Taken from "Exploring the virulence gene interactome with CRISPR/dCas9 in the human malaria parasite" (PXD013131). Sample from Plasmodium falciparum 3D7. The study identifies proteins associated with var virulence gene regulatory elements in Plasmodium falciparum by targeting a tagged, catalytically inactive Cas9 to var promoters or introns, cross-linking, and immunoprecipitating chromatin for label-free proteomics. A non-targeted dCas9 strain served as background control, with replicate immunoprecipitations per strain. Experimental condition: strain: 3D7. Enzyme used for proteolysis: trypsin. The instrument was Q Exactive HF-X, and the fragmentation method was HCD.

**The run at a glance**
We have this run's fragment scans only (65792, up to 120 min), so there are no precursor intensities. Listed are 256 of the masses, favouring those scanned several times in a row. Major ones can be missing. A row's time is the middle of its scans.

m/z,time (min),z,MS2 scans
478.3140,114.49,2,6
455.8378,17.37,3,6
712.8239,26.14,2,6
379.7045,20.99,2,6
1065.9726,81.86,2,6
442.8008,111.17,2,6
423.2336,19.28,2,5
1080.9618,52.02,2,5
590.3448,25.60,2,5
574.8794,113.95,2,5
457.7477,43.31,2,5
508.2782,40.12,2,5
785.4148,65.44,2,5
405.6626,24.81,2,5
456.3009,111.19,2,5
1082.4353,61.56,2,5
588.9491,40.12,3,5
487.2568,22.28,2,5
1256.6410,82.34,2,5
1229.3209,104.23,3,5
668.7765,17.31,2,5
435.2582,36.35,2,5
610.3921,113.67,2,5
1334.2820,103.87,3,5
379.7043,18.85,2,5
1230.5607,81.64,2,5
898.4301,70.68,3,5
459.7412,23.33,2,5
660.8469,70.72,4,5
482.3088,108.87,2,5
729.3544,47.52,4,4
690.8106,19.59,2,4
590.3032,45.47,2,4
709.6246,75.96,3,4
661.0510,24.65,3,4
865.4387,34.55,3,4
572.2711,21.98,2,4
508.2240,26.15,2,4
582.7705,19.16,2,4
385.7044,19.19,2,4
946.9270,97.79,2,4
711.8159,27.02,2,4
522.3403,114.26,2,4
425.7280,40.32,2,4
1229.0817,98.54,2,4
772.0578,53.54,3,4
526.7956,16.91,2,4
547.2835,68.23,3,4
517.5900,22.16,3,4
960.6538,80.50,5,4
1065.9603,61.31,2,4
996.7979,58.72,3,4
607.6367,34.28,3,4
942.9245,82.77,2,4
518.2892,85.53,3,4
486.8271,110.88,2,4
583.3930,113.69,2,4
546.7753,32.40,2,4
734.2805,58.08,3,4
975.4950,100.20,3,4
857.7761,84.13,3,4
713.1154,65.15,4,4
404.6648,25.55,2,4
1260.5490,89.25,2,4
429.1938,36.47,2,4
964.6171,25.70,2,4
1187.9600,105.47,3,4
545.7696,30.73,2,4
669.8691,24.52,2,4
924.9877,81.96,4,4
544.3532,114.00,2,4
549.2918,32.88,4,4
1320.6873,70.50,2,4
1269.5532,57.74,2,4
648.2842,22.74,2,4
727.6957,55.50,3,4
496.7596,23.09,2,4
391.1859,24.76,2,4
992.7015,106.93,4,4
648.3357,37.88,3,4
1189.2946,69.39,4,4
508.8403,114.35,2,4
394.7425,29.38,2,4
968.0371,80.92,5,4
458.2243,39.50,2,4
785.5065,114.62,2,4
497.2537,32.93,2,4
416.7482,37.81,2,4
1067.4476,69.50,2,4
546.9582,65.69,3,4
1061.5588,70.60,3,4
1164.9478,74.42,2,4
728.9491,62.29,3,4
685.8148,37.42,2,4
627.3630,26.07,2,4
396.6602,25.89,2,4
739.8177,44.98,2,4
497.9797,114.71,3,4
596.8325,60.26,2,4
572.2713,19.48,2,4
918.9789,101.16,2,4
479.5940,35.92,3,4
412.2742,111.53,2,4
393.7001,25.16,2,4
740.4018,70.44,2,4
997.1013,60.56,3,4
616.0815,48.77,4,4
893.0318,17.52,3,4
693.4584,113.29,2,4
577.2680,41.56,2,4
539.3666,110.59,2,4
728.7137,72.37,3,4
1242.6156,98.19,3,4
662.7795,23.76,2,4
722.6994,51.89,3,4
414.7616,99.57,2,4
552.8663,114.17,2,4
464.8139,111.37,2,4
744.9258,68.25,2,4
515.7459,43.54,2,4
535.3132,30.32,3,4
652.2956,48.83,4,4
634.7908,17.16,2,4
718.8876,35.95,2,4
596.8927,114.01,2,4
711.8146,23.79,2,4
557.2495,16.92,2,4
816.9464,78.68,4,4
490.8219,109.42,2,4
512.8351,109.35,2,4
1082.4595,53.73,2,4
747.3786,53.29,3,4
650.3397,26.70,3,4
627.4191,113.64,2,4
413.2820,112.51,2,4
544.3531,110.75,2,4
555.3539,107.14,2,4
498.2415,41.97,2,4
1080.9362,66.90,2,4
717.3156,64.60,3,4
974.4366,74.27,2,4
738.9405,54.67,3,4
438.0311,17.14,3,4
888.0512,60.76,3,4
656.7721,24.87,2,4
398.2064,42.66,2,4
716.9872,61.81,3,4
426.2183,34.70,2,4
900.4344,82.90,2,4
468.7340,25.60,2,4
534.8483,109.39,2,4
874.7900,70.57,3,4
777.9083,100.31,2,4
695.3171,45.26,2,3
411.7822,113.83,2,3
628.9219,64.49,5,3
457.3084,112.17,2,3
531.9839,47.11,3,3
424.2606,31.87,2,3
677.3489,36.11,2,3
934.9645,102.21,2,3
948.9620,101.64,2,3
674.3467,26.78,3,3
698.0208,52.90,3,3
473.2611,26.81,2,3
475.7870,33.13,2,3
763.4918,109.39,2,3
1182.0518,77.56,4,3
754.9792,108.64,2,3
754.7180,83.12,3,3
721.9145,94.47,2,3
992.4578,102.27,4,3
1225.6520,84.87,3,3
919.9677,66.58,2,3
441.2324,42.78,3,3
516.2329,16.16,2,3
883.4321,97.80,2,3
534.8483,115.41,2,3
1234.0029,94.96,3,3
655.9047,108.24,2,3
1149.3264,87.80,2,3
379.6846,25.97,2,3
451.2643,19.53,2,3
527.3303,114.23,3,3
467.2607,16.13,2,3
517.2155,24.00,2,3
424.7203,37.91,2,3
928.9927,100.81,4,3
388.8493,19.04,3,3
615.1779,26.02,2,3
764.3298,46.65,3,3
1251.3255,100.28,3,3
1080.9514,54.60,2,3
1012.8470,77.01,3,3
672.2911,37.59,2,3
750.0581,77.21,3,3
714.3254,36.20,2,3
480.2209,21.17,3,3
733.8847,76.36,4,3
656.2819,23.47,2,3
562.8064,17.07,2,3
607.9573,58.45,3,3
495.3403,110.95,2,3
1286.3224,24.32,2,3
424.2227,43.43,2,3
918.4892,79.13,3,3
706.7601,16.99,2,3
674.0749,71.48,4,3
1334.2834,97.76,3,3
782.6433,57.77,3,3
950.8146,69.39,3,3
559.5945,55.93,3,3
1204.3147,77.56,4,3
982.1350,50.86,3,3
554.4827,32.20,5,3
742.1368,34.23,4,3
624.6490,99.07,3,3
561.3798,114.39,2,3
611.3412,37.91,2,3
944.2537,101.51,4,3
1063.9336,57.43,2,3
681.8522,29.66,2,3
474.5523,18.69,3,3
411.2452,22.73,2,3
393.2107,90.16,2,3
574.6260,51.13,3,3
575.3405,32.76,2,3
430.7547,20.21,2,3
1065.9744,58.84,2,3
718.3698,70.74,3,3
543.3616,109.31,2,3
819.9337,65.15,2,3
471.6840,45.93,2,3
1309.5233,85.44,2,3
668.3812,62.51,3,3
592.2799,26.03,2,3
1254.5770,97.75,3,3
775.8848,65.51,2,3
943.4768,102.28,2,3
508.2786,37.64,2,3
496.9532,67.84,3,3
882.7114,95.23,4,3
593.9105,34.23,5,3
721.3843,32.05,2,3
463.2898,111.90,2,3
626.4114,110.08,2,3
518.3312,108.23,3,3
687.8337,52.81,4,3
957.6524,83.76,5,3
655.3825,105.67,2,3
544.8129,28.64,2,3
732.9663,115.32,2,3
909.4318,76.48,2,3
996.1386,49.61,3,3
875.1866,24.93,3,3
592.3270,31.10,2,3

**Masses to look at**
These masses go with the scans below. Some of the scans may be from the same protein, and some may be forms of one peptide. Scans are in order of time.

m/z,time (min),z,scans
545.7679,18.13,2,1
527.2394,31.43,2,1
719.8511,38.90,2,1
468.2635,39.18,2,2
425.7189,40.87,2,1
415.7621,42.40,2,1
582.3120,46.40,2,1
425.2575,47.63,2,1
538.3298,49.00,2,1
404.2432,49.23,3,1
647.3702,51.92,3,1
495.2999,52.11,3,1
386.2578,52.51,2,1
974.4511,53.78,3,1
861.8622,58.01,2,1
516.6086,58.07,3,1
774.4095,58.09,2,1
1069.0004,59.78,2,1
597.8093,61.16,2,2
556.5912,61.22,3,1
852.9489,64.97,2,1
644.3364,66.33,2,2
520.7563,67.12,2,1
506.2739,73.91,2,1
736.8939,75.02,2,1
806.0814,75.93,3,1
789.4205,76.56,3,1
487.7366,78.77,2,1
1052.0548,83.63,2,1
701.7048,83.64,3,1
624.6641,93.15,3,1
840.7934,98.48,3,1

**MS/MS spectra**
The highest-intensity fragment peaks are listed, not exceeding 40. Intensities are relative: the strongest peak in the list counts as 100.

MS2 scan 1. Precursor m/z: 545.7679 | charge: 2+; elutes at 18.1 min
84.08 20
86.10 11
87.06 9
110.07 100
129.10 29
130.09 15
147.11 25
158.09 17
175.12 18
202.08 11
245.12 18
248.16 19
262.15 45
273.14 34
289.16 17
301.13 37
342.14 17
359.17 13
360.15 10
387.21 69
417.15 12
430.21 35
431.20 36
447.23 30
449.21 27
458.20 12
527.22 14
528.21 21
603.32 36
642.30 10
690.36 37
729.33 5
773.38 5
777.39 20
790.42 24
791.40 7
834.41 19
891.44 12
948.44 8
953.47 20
Ions assigned: 147.11 (y1 +K); 248.16 (y2 +T); 790.42 (y7); 953.47 (y8 +Y); 301.13 (b2 +HY); 642.30 (b5 +NNI); 129.10 (y1-H2O); 130.09 (y1-NH3); 773.38 (y7-NH3); 273.14 (a2); 84.08 (immonium K-NH3); 86.10 (immonium L/I); 87.06 (immonium N); 110.07 (immonium H)
Assignment: HYNNISNTK
Est. probability: 99%

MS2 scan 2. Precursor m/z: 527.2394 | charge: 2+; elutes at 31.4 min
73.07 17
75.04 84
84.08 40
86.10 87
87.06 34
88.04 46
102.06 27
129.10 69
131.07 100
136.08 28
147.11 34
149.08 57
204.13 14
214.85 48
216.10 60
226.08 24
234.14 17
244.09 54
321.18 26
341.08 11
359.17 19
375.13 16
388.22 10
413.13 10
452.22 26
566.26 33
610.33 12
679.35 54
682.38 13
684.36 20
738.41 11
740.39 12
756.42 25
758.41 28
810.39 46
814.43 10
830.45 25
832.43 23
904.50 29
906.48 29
Ions assigned: 147.11 (y1 +K); 234.14 (y2 +S); 321.18 (y3 +S); 452.22 (y4 +M); 566.26 (y5 +N); 679.35 (y6 +I); 810.39 (y7 +M); 244.09 (b2 +NE); 375.13 (b3 +M); 129.10 (y1-H2O); 226.08 (b2-H2O); 87.06 (a1); 216.10 (a2); 359.17 (int. MIN); 84.08 (immonium K-NH3); 86.10 (immonium L/I); 102.06 (immonium E)
Assignment: NEMINMSSK
Est. probability: 99%

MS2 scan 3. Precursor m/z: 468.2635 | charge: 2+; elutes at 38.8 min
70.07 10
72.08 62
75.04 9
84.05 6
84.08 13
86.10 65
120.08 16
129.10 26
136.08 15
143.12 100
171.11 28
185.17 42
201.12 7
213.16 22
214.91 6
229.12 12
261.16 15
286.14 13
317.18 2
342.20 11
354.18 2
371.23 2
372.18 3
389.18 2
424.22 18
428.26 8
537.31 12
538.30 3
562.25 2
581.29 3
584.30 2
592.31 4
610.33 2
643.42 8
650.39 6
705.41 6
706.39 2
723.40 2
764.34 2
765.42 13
Ions assigned: 261.16 (y2 +NK); 424.22 (y3 +Y); 537.31 (y4 +I); 650.39 (y5 +I); 765.42 (y6 +D); 171.11 (b2 +AV); 286.14 (b3 +D); 129.10 (y1-H2O); 143.12 (a2); 229.12 (int. DI); 342.20 (int. DII); 72.08 (immonium V); 84.08 (immonium K-NH3); 86.10 (immonium L/I); 136.08 (immonium Y)
Assignment: AVDIIYNK
Est. probability: 99%

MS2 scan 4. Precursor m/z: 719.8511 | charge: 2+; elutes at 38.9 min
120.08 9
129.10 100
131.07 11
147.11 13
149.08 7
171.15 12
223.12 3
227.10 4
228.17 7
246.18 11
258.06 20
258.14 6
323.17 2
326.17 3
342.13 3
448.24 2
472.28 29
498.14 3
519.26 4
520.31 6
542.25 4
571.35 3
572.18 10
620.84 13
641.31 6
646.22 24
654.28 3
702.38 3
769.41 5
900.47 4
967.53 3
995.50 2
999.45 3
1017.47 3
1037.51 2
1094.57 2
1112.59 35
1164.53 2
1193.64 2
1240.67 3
Ions assigned: 147.11 (y1 +K); 1037.51 (y8); 519.26 (y8 2+); 654.28 (b6); 1017.47 (b9 +ISY); 1164.53 (b10 +F); 129.10 (y1-H2O); 258.14 (y2-NH3); 999.45 (b9-H2O); 120.08 (immonium F)
Assignment: SSINHDISYFQK
Est. probability: 90%
Likely also present: VVKPDETVVPEVK, charge 2, m/z 719.91; its peaks: 246.18 (y2); 472.28 (y4); 571.35 (y5); 769.41 (b7); 1112.59 (y10); 1193.64 (b11)

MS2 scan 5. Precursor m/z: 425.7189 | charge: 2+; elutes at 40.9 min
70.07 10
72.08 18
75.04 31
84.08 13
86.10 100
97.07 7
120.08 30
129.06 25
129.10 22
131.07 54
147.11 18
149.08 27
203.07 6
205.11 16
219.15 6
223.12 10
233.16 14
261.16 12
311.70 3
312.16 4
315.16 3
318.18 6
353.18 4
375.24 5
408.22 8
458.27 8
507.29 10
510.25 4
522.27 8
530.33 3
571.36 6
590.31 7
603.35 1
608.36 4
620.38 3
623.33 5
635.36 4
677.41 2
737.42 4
Ions assigned: 147.11 (y1 +K); 261.16 (y2 +N); 507.29 (y4 +VF); 620.38 (y5 +I); 129.10 (y1-H2O); 603.35 (y5-NH3); 203.07 (a2); 72.08 (immonium V); 84.08 (immonium K-NH3); 86.10 (immonium L/I); 120.08 (immonium F)
Assignment: DDIVFNK
Est. probability: 95%

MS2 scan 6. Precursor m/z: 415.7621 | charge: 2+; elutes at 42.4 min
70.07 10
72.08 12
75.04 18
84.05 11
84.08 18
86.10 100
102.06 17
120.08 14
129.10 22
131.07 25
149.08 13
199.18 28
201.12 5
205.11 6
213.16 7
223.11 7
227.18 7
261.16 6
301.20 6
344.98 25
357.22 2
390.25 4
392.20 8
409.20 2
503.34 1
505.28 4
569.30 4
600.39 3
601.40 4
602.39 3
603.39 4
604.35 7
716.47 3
Ions assigned: 261.16 (y2 +NK); 392.20 (y3 +M); 505.28 (y4 +I); 604.35 (y5 +V); 227.18 (b2 +II); 129.10 (y1-H2O); 199.18 (a2); 213.16 (int. IV); 72.08 (immonium V); 84.08 (immonium K-NH3); 86.10 (immonium L/I)
Assignment: IIVIMNK
Est. probability: 98%

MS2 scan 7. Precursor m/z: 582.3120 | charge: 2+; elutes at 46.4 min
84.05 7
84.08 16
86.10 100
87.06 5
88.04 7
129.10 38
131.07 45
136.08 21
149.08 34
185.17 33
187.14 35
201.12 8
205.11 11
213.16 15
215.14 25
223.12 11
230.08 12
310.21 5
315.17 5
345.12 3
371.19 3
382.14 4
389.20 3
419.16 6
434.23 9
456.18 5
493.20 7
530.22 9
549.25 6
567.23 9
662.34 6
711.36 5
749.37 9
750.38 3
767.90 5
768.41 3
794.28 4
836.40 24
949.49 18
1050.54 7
Ions assigned: 434.23 (y4); 549.25 (y5 +D); 662.34 (y6 +I); 749.37 (y7 +S); 836.40 (y8 +S); 949.49 (y9 +L); 215.14 (b2 +LT); 129.10 (y1-H2O); 310.21 (b3-H2O); 187.14 (a2); 201.12 (int. LS); 84.05 (immonium E-H2O); 84.08 (immonium K-NH3); 86.10 (immonium L/I); 88.04 (immonium D)
Assignment: LTLSSIDGTEK
Est. probability: 99%

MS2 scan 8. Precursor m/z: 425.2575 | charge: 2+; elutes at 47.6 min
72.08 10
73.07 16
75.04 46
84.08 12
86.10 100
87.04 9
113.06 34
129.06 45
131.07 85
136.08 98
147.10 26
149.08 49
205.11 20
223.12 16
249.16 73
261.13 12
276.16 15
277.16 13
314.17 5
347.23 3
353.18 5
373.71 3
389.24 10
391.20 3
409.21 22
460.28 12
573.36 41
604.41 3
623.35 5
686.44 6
Ions assigned: 276.16 (y2 +EK); 389.24 (y3 +I); 460.28 (y4 +A); 573.36 (y5 +L); 686.44 (y6 +I); 277.16 (b2 +YI); 249.16 (a2); 314.17 (int. AIE); 84.08 (immonium K-NH3); 86.10 (immonium L/I); 136.08 (immonium Y)
Assignment: YILAIEK
Est. probability: 99%

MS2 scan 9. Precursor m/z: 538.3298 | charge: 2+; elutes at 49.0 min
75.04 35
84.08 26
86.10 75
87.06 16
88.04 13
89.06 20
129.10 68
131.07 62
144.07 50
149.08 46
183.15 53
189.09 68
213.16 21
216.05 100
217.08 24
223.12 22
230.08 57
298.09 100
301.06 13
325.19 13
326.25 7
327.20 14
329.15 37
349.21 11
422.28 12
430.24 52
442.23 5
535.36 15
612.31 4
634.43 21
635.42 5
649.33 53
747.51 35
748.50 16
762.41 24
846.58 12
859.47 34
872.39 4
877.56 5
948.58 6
Ions assigned: 422.28 (y3 +FKK); 535.36 (y4 +I); 634.43 (y5 +V); 747.51 (y6 +L); 846.58 (y7 +V); 230.08 (b2 +ND); 329.15 (b3 +V); 442.23 (b4 +L); 129.10 (y1-H2O); 87.06 (a1); 326.25 (int. LVI); 84.08 (immonium K-NH3); 86.10 (immonium L/I); 88.04 (immonium D)
Assignment: NDVLVIFKK
Est. probability: 99%

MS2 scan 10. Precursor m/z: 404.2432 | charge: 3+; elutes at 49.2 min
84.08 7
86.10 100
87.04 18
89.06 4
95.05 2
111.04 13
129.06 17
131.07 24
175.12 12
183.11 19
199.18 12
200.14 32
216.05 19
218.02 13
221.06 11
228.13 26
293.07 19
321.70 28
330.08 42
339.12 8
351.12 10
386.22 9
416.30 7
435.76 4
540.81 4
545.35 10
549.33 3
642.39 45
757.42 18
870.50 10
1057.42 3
Ions assigned: 175.12 (y1 +R); 416.30 (y3 +KI); 545.35 (y4 +E); 642.39 (y5 +P); 321.70 (y5 2+); 757.42 (y6 +D); 870.50 (y7 +I); 435.76 (y7 2+); 549.33 (y9 2+ +NI); 228.13 (b2 +LN); 540.81 (y9-NH3 2+); 200.14 (a2); 84.08 (immonium K-NH3); 86.10 (immonium L/I)
Assignment: LNIIDPEKIR
Est. probability: 99%

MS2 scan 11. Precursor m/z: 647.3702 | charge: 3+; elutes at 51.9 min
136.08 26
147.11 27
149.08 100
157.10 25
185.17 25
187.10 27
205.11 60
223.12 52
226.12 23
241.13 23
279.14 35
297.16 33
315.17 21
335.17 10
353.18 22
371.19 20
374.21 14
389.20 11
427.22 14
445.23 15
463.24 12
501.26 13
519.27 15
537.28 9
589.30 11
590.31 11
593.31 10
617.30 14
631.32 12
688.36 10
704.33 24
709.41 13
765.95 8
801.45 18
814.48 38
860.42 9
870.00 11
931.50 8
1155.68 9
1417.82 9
Ions assigned: 147.11 (y1 +K); 1155.68 (y10); 1417.82 (y12 +YV); 709.41 (y12 2+); 765.95 (y13 2+ +I); 814.48 (y14 2+ +P); 870.00 (y15-NH3 2+); 157.10 (a2); 136.08 (immonium Y)
Assignment: SPQPIYVNSTRPNIIIK
Est. probability: 90%

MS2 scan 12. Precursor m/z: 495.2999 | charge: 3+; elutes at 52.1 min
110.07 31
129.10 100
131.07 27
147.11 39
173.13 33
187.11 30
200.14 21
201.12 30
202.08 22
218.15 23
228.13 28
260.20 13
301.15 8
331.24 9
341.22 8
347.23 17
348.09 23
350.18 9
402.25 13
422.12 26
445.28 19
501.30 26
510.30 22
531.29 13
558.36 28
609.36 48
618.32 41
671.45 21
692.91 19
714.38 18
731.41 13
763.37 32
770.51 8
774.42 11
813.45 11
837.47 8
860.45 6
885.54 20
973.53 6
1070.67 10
Ions assigned: 147.11 (y1 +K); 218.15 (y2 +A); 331.24 (y3 +I); 445.28 (y4 +N); 558.36 (y5 +I); 671.45 (y6 +I); 770.51 (y7 +V); 885.54 (y8 +D); 1070.67 (y10 +GK); 692.91 (y13 2+ +SNL); 187.11 (b2 +VS); 301.15 (b3 +N); 714.38 (b7); 813.45 (b8 +V); 129.10 (y1-H2O); 200.14 (y2-H2O); 201.12 (y2-NH3); 341.22 (int. IIN)
Assignment: VSNLGKDVIINIAK
Est. probability: 99%
Likely also present: KTVTAM(+15.99)DIVYSLK, charge 3, m/z 495.61; its peaks: 260.20 (y2); 347.23 (y3); 501.30 (b5); 510.30 (y4); 609.36 (y5); 763.37 (b7); 837.47 (y7)

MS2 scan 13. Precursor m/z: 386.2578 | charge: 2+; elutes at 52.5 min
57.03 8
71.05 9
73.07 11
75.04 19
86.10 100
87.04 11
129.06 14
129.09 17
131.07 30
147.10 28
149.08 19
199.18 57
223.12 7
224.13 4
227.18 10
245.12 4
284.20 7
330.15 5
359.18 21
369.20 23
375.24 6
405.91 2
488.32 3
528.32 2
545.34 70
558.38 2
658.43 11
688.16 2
Ions assigned: 375.24 (y3 +ISR); 488.32 (y4 +L); 545.34 (y5 +G); 658.43 (y6 +L); 227.18 (b2 +LL); 284.20 (b3 +G); 245.12 (y2-NH3); 528.32 (y5-NH3); 199.18 (a2); 86.10 (immonium L/I)
Assignment: LLGLISR
Est. probability: 95%

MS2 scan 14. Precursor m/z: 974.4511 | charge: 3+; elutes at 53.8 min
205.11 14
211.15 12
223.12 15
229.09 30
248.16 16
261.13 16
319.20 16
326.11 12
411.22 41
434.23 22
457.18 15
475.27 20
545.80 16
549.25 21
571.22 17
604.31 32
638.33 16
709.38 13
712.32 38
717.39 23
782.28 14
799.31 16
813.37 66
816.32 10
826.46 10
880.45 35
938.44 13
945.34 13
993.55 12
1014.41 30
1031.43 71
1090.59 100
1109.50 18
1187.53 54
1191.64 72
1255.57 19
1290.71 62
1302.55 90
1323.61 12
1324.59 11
Ions assigned: 248.16 (y2 +TK); 604.31 (y5 +NNQ); 717.39 (y6 +I); 880.45 (y7 +Y); 993.55 (y8 +L); 1090.59 (y9 +P); 545.80 (y9 2+); 1191.64 (y10 +T); 1290.71 (y11 +V); 229.09 (b2 +NN); 457.18 (b4 +NN); 571.22 (b5 +N); 799.31 (b7 +NN); 326.11 (b3-NH3); 782.28 (b7-NH3); 211.15 (int. PL)
Assignment: NNNNNNNYNNNNNVVTPLYINNQTK
Est. probability: 99%

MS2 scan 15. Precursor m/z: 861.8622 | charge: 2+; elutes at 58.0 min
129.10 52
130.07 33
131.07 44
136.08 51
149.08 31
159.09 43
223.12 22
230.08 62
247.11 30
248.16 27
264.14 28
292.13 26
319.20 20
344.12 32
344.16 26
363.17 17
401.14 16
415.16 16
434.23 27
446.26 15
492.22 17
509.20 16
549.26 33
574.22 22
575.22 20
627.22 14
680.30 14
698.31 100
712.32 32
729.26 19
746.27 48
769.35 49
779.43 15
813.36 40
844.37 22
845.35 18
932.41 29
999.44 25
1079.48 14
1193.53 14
Ions assigned: 344.16 (y3 +HST); 698.31 (y6 +PQE); 769.35 (y7 +A); 932.41 (y8 +Y); 1079.48 (y9 +F); 1193.53 (y10 +N); 230.08 (b2 +ND); 344.12 (b3 +N); 680.30 (y6-H2O); 627.22 (b5-NH3); 492.22 (int. PQEH); 136.08 (immonium Y); 159.09 (immonium W)
Assignment: NDNWNFYAPQEHST
Est. probability: 99%

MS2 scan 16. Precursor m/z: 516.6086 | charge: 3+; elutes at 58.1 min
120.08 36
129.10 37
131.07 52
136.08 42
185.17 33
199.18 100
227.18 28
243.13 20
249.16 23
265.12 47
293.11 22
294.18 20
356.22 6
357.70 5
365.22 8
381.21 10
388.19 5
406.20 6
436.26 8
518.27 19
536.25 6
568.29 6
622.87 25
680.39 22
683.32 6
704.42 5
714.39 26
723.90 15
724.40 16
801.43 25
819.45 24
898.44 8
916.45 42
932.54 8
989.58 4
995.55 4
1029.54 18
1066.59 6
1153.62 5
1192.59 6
Ions assigned: 381.21 (y3 +FSK); 518.27 (y4 +H); 714.39 (y6 +PV); 357.70 (y6 2+); 801.43 (y7 +S); 916.45 (y8 +D); 1029.54 (y9 +I); 1192.59 (y10 +Y); 227.18 (b2 +II); 356.22 (b3 +E); 129.10 (y1-H2O); 898.44 (y8-H2O); 199.18 (a2); 243.13 (int. IE); 265.12 (int. EY-CO); 293.11 (int. EY); 388.19 (int. IEY-H2O); 406.20 (int. IEY); 568.29 (int. PVHFS); 120.08 (immonium F); 136.08 (immonium Y)
Assignment: IIEYIDSPVHFSK
Est. probability: 99%

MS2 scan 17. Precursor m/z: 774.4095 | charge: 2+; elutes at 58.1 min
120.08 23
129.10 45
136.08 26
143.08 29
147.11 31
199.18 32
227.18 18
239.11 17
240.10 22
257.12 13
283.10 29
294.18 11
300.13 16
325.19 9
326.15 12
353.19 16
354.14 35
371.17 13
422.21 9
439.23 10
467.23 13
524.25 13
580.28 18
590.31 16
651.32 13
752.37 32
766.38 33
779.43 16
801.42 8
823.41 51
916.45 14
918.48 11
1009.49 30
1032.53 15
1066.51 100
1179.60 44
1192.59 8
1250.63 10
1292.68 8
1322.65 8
Same neutral mass as scan 16, in a different charge state and at about the same time. Shared peaks include that scan's b2, y7, y8 and y10.
Ions assigned: 147.11 (y1 +K); 801.42 (y7); 916.45 (y8 +D); 1192.59 (y10 +YI); 227.18 (b2 +II); 129.10 (y1-H2O); 199.18 (a2); 120.08 (immonium F); 136.08 (immonium Y)
Assignment: IIEYIDSPVHFSK
Est. probability: 90%

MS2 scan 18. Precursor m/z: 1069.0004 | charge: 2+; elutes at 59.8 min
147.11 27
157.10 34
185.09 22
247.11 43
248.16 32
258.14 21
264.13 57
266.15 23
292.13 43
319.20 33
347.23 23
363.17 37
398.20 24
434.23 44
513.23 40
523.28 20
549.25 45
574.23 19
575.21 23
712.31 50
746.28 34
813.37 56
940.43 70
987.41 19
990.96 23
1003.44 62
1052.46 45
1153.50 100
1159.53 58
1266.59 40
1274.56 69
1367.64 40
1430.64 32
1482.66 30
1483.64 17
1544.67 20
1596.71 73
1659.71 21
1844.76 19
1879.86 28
Ions assigned: 147.11 (y1 +K); 347.23 (y3 +SL); 1052.46 (y9); 1153.50 (y10 +T); 1266.59 (y11 +I); 1367.64 (y12 +T); 1482.66 (y13 +D); 1596.71 (y14 +N); 1879.86 (y17 +PSV); 940.43 (y17 2+); 990.96 (y18 2+ +T); 157.10 (b2 +GV); 258.14 (b3 +T); 398.20 (int. PSVN); 513.23 (int. PSVND)
Assignment: GVTPSVNDTITSDENMESLK
Est. probability: 99%

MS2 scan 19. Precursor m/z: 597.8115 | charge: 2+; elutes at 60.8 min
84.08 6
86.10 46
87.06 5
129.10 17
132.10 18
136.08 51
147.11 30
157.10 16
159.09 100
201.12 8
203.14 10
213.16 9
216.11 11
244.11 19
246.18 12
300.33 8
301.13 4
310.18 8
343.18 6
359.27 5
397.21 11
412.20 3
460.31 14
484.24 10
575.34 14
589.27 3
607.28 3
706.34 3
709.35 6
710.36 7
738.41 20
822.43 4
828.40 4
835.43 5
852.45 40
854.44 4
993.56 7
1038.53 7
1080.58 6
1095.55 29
Ions assigned: 147.11 (y1 +K); 246.18 (y2 +V); 359.27 (y3 +L); 460.31 (y4 +T); 575.34 (y5 +D); 738.41 (y6 +Y); 852.45 (y7 +N); 1038.53 (y8 +W); 1095.55 (y9 +G); 157.10 (b2 +VG); 343.18 (b3 +W); 835.43 (y7-NH3); 129.10 (a2); 213.16 (int. LV); 216.11 (int. GW-CO); 244.11 (int. GW); 301.13 (int. WN); 84.08 (immonium K-NH3); 86.10 (immonium L/I); 87.06 (immonium N); 136.08 (immonium Y); 159.09 (immonium W)
Assignment: VGWNYDTLVK
Est. probability: 99%

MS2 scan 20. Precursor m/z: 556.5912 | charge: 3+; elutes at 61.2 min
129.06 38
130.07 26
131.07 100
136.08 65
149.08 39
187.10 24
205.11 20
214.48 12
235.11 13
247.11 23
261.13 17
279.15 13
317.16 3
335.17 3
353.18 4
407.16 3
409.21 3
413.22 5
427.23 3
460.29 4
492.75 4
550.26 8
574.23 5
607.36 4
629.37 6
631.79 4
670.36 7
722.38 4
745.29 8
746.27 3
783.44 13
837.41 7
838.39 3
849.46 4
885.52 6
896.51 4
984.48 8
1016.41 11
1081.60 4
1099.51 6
Ions assigned: 460.29 (y4); 607.36 (y5 +F); 722.38 (y6 +D); 837.41 (y7 +D); 984.48 (y8 +F); 492.75 (y8 2+); 1099.51 (y9 +D); 550.26 (y9 2+); 631.79 (y10 2+ +Y); 353.18 (y6-NH3 2+); 136.08 (immonium Y)
Assignment: EYLYDFDDFKNAK
Est. probability: 99%
Likely also present: NVIVYNAIISGIHEK, charge 3, m/z 557.31; its peaks: 413.22 (y3); 670.36 (y6); 783.44 (y7); 1081.60 (y10)

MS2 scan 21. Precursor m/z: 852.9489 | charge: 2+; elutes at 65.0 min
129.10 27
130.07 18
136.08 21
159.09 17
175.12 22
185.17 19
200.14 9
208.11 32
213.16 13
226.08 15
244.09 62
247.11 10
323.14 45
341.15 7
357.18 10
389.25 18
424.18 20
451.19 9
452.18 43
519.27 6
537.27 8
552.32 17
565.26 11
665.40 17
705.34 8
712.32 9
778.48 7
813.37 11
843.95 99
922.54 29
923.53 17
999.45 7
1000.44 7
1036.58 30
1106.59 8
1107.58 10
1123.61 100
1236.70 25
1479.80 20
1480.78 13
Ions assigned: 175.12 (y1 +R); 389.25 (y3 +TL); 552.32 (y4 +Y); 665.40 (y5 +L); 778.48 (y6 +I); 922.54 (y8 +GS); 1036.58 (y9 +N); 1123.61 (y10 +S); 1236.70 (y11 +I); 1479.80 (y13 +NE); 1106.59 (y10-NH3); 208.11 (b2-H2O); 323.14 (b3-NH3); 451.19 (b4-H2O); 452.18 (b4-NH3); 565.26 (b5-NH3); 843.95 (precursor-H2O 2+); 226.08 (int. NE-H2O); 244.09 (int. NE); 341.15 (int. PNE); 357.18 (int. NEI); 136.08 (immonium Y)
Assignment: QPNEISNGSILYTLR
Est. probability: 99%

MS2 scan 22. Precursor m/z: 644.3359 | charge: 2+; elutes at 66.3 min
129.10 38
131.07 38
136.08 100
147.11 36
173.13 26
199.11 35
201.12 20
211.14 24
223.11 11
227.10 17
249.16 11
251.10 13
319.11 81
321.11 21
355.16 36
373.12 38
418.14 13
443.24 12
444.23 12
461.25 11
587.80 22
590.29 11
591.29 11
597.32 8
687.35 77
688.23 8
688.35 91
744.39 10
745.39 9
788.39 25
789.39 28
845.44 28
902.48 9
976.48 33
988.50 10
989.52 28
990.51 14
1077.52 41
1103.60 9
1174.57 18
Ions assigned: 147.11 (y1 +K); 597.32 (y5); 744.39 (y6 +F); 845.44 (y7 +T); 976.48 (y8 +M); 1077.52 (y9 +T); 1174.57 (y10 +P); 587.80 (y10 2+); 211.14 (b2 +IP); 443.24 (b4 +TM); 129.10 (y1-H2O); 136.08 (immonium Y)
Assignment: IPTMTFSSYIK
Est. probability: 99%

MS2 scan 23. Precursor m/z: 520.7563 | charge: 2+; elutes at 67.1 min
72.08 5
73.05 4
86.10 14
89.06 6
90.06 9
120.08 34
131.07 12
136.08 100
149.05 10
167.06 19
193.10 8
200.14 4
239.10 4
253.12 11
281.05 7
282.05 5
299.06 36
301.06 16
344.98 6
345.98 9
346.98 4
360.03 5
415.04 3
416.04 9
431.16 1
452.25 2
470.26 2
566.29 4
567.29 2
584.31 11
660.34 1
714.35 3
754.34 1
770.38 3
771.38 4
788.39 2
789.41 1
Ions assigned: 90.06 (y1 +A); 253.12 (y2 +Y); 470.26 (b4); 584.31 (b5 +N); 788.39 (b7 +FG); 452.25 (b4-H2O); 566.29 (b5-H2O); 714.35 (b6-NH3); 770.38 (b7-H2O); 200.14 (a2); 72.08 (immonium V); 86.10 (immonium L/I); 120.08 (immonium F); 136.08 (immonium Y)
Assignment: QVLENFGYA
Est. probability: 99%

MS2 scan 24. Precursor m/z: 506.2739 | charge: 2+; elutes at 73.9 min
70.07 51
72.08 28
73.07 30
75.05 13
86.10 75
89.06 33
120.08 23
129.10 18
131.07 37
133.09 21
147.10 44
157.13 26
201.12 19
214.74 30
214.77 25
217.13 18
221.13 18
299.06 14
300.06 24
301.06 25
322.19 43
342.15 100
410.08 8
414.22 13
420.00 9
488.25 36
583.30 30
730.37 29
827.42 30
Ions assigned: 322.19 (y2 +FR); 583.30 (y4 +NF); 730.37 (y5 +F); 827.42 (y6 +P); 414.22 (y6 2+); 157.13 (a2); 70.07 (immonium P); 86.10 (immonium L/I); 120.08 (immonium F)
Assignment: IAPFNFFR
Est. probability: 98%

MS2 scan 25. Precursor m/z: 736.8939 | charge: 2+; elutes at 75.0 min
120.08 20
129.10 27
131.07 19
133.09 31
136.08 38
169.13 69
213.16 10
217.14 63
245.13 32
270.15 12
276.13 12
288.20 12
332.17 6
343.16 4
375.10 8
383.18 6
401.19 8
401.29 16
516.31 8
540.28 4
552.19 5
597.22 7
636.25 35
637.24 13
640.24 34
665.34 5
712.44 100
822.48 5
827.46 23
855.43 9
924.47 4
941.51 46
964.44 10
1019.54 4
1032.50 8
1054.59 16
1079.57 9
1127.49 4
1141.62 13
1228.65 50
Ions assigned: 288.20 (y2 +LR); 401.29 (y3 +I); 516.31 (y4 +D); 712.44 (y6 +PV); 827.46 (y7 +D); 941.51 (y8 +N); 1054.59 (y9 +L); 1141.62 (y10 +S); 1228.65 (y11 +S); 245.13 (b2 +LM); 332.17 (b3 +S); 924.47 (y8-NH3); 401.19 (b4-H2O); 217.14 (a2); 343.16 (int. LND)
Assignment: LMSSLNDPVDILR
Est. probability: 99%

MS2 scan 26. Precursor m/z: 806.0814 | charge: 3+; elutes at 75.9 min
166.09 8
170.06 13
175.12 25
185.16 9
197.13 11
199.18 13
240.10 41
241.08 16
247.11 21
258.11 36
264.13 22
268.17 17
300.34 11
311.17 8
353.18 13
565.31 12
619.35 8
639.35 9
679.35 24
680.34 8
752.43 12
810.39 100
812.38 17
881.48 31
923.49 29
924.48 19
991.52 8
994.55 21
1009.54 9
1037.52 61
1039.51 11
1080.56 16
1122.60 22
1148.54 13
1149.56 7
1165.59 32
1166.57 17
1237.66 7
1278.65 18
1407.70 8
Ions assigned: 175.12 (y1 +R); 565.31 (y4 +NYI); 679.35 (y5 +N); 810.39 (y6 +M); 923.49 (y7 +I); 1037.52 (y8 +N); 1165.59 (y9 +Q); 1278.65 (y10 +L); 1407.70 (y11 +E); 258.11 (b2 +EQ); 1009.54 (b9); 1148.54 (y9-NH3); 240.10 (b2-H2O); 241.08 (b2-NH3); 991.52 (b9-H2O); 268.17 (int. PGL); 639.35 (int. PGLKEN)
Assignment: EQPGLKENIELQNIMNNYIR
Est. probability: 99%

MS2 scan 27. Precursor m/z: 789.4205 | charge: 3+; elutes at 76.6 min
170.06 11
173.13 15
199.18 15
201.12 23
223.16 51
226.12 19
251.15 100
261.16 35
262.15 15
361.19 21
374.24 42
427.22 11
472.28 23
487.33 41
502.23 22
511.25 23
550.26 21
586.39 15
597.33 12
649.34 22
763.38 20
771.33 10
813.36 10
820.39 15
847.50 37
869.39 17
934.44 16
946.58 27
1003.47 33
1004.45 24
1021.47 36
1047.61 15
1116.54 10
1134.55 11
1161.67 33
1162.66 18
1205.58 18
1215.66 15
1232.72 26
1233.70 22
Ions assigned: 261.16 (y2 +NK); 374.24 (y3 +L); 487.33 (y4 +I); 586.39 (y5 +V); 847.50 (y7 +NF); 946.58 (y8 +V); 1047.61 (y9 +T); 1161.67 (y10 +N); 1232.72 (y11 +A); 251.15 (b2 +HL); 550.26 (b5 +PSD); 649.34 (b6 +V); 763.38 (b7 +N); 820.39 (b8 +G); 934.44 (b9 +N); 1021.47 (b10 +S); 511.25 (b10 2+); 1134.55 (b11 +L); 1205.58 (b12 +A); 1215.66 (y11-NH3); 1003.47 (b10-H2O); 1004.45 (b10-NH3); 502.23 (b10-H2O 2+); 1116.54 (b11-H2O); 223.16 (a2); 173.13 (int. SL-CO); 201.12 (int. SL); 361.19 (int. VNF)
Assignment: HLPSDVNGNSLANTVNFVILNK
Est. probability: 99%

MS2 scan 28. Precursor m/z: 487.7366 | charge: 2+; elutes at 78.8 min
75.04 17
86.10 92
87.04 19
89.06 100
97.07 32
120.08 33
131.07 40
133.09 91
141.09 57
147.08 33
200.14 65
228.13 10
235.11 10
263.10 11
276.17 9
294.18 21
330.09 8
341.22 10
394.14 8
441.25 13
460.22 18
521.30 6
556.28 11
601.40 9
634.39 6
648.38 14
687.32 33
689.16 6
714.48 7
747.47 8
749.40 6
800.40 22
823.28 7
Ions assigned: 294.18 (y2 +FK); 441.25 (y3 +F); 556.28 (y4 +D); 687.32 (y5 +M); 800.40 (y6 +L); 276.17 (y2-H2O); 147.08 (a2); 394.14 (int. MDF); 86.10 (immonium L/I); 120.08 (immonium F)
Assignment: SSLMDFFK
Est. probability: 99%

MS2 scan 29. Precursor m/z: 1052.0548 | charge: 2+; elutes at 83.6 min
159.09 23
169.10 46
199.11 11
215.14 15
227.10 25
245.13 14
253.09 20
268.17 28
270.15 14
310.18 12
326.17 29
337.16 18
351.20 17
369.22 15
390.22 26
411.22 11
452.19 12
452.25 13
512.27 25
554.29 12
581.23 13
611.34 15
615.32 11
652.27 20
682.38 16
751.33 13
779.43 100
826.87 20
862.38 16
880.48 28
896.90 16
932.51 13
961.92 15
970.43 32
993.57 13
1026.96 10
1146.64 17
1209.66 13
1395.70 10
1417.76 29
Ions assigned: 932.51 (y9); 1146.64 (y11 +TI); 1417.76 (y14 +GDV); 245.13 (b2 +ML)
Assignment: MLVDNIGDVTITNDGATILK
Est. probability: 60%
Close rivals: something else - 40%

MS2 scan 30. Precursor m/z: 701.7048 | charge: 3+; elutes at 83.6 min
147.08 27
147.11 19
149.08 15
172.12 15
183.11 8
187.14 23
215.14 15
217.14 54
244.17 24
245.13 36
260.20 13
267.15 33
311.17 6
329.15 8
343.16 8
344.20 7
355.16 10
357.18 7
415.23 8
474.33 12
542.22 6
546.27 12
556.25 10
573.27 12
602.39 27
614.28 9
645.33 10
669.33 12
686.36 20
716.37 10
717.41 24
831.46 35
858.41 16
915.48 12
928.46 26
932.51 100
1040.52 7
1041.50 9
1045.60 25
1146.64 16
Ions assigned: 147.11 (y1 +K); 260.20 (y2 +L); 187.14 (y3 2+ +I); 474.33 (y4 +T); 602.39 (y6 +GA); 717.41 (y7 +D); 831.46 (y8 +N); 932.51 (y9 +T); 1045.60 (y10 +I); 1146.64 (y11 +T); 245.13 (b2 +ML); 344.20 (b3 +V); 573.27 (b5 +DN); 686.36 (b6 +I); 858.41 (b8 +GD); 915.48 (y9-NH3); 556.25 (b5-NH3); 669.33 (b6-NH3); 1040.52 (b10-H2O); 1041.50 (b10-NH3); 217.14 (a2); 215.14 (int. TI); 329.15 (int. VDN); 343.16 (int. DNI)
Assignment: MLVDNIGDVTITNDGATILK
Est. probability: 99%

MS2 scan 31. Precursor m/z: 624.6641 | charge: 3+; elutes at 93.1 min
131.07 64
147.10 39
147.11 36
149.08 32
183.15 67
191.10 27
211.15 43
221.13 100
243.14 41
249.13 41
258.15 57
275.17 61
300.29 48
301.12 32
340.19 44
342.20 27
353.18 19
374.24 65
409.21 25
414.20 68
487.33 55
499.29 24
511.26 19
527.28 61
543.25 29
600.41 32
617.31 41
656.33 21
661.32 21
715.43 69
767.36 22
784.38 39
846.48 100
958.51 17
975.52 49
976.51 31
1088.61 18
Ions assigned: 147.11 (y1 +K); 275.17 (y2 +Q); 374.24 (y3 +V); 487.33 (y4 +L); 600.41 (y5 +L); 715.43 (y6 +D); 846.48 (y7 +M); 975.52 (y8 +E); 1088.61 (y9 +L); 414.20 (b4); 527.28 (b5 +I); 656.33 (b6 +E); 784.38 (b7 +Q); 258.15 (y2-NH3); 958.51 (y8-NH3); 767.36 (b7-NH3); 499.29 (a5); 243.14 (int. IE); 301.12 (int. DAN); 342.20 (int. DLL)
Assignment: IDANIEQLEMDLLVQK
Est. probability: 99%

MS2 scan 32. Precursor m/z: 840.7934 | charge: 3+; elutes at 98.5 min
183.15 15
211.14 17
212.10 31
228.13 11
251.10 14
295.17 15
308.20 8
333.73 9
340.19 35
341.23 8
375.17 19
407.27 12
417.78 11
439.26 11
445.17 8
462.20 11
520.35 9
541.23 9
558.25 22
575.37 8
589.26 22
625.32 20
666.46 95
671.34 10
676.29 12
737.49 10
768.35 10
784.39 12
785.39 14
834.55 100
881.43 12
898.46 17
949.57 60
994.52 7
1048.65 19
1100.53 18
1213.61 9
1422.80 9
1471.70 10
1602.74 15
Ions assigned: 666.46 (y6); 333.73 (y6 2+); 737.49 (y7 +A); 834.55 (y8 +P); 417.78 (y8 2+); 949.57 (y9 +D); 1048.65 (y10 +V); 1422.80 (y13 +PNY); 445.17 (b4); 558.25 (b5 +L); 671.34 (b6 +I); 785.39 (b7 +N); 898.46 (b8 +I); 541.23 (b5-NH3); 768.35 (b7-NH3); 881.43 (b8-NH3); 994.52 (b9-NH3); 183.15 (int. PI-CO); 211.14 (int. PI); 212.10 (int. PN); 228.13 (int. NL); 308.20 (int. PPI); 375.17 (int. PNY); 407.27 (int. PPIV); 462.20 (int. SPNY); 520.35 (int. PPIVL); 589.26 (int. PNYVD)
Assignment: TNDNLINILSPNYVDPAPPIVLK
Est. probability: 99%
Likely also present: KIESYYSTQIEEMPLEVADYL, charge 3, m/z 841.07; its peaks: 295.17 (y2); 784.39 (b6); 1100.53 (b9); 1213.61 (b10); 1471.70 (b12); 1602.74 (b13)

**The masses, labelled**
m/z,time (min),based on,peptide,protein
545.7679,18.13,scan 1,HYNNISNTK,Pv-fam-g protein (Q8IKS5)
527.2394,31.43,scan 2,NEMINMSSK,Rhoptry neck protein 5 (C0H4V4)
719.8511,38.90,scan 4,SSINHDISYFQK,Rhoptry neck protein 5 (C0H4V4)
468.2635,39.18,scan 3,AVDIIYNK,Rhoptry neck protein 5 (C0H4V4)
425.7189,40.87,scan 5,DDIVFNK,Pv-fam-g protein (Q8IKS5)
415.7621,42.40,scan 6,IIVIMNK,"GTP-binding translation elongation factor tu family protein, putative (Q8IBU4)"
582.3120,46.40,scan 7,LTLSSIDGTEK,T-complex protein 1 subunit alpha (Q8II43)
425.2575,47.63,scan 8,YILAIEK,Adss
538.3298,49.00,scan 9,NDVLVIFKK,"GTP-binding translation elongation factor tu family protein, putative (Q8IBU4)"
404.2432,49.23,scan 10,LNIIDPEKIR,"GTP-binding translation elongation factor tu family protein, putative (Q8IBU4)"
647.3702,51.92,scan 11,SPQPIYVNSTRPNIIIK,Pv-fam-g protein (Q8IKS5)
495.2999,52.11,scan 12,VSNLGKDVIINIAK,T-complex protein 1 subunit alpha (Q8II43)
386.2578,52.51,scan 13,LLGLISR,Rhoptry neck protein 5 (C0H4V4)
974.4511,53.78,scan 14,NNNNNNNYNNNNNVVTPLYINNQTK,Pv-fam-g protein (Q8IKS5)
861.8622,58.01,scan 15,NDNWNFYAPQEHST,Isocitrate dehydrogenase [NADP] (Q8I6T2)
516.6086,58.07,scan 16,IIEYIDSPVHFSK,"GTP-binding translation elongation factor tu family protein, putative (Q8IBU4)"
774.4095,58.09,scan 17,IIEYIDSPVHFSK,"GTP-binding translation elongation factor tu family protein, putative (Q8IBU4)"
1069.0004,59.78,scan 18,GVTPSVNDTITSDENMESLK,"GTP-binding translation elongation factor tu family protein, putative (Q8IBU4)"
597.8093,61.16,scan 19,VGWNYDTLVK,"60S ribosomal protein L13, putative (Q8IJZ7)"
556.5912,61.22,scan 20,EYLYDFDDFKNAK,Deoxyribodipyrimidine photo-lyase (Q8I0W8)
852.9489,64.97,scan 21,QPNEISNGSILYTLR,Pv-fam-g protein (Q8IKS5)
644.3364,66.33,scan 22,IPTMTFSSYIK,Deoxyribodipyrimidine photo-lyase (Q8I0W8)
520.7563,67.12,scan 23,QVLENFGYA,"60S ribosomal protein L13, putative (Q8IJZ7)"
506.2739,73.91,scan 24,IAPFNFFR,Rhoptry neck protein 5 (C0H4V4)
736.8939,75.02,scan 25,LMSSLNDPVDILR,Rhoptry neck protein 5 (C0H4V4)
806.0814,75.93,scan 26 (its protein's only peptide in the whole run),EQPGLKENIELQNIMNNYIR,"Cytochrome c oxidase subunit ApiCOX30, putative (Q8I2Z5) (rests on one peptide)"
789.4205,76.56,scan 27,HLPSDVNGNSLANTVNFVILNK,Rhoptry neck protein 5 (C0H4V4)
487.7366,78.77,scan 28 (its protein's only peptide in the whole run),SSLMDFFK,Uncharacterized protein (Q8IEA7) (rests on one peptide)
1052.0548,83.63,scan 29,MLVDNIGDVTITNDGATILK (uncertain),"T-complex protein 1 subunit alpha (Q8II43), if the peptide is right"
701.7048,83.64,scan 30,MLVDNIGDVTITNDGATILK,T-complex protein 1 subunit alpha (Q8II43)
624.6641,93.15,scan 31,IDANIEQLEMDLLVQK,Rhoptry neck protein 5 (C0H4V4)
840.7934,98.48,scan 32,TNDNLINILSPNYVDPAPPIVLK,Pv-fam-g protein (Q8IKS5)

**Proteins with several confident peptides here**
- Scans 1, 5, 11, 14, 21 and 32: 6 peptides of Pv-fam-g protein (PF3D7_1455300, Q8IKS5). These scans cover residues 83-89, 128-190, 231-247 and 525-533 of its 610 residues.
- Scans 2, 3, 4, 13, 24, 25, 27 and 31: 8 peptides of Rhoptry neck protein 5 (PF3D7_0817700, C0H4V4). These scans cover residues 114-122, 212-227, 276-287, 450-457, 698-705, 729-735, 756-768 and 1088-1109 of its 1156 residues.
- Scans 6, 9, 10, 16, 17 and 18: 5 peptides of GTP-binding translation elongation factor tu family protein, putative (PF3D7_0715600, Q8IBU4). These scans cover residues 90-99, 213-219, 279-300 and 427-446 of its 754 residues.
- Scans 7, 12 and 30: 3 peptides of T-complex protein 1 subunit alpha (PF3D7_1132200, Q8II43). These scans cover residues 42-61, 138-151 and 327-337 of its 544 residues. Scan 29 may belong here too.
- Scans 19 and 23: 2 peptides of 60S ribosomal protein L13, putative (PF3D7_1004000, Q8IJZ7). These scans cover residues 144-153 and 194-202 of its 202 residues.
- Scans 20 and 22: 2 peptides of Deoxyribodipyrimidine photo-lyase (PF3D7_0513600, Q8I0W8). These scans cover residues 947-959 and 1079-1089 of its 1113 residues.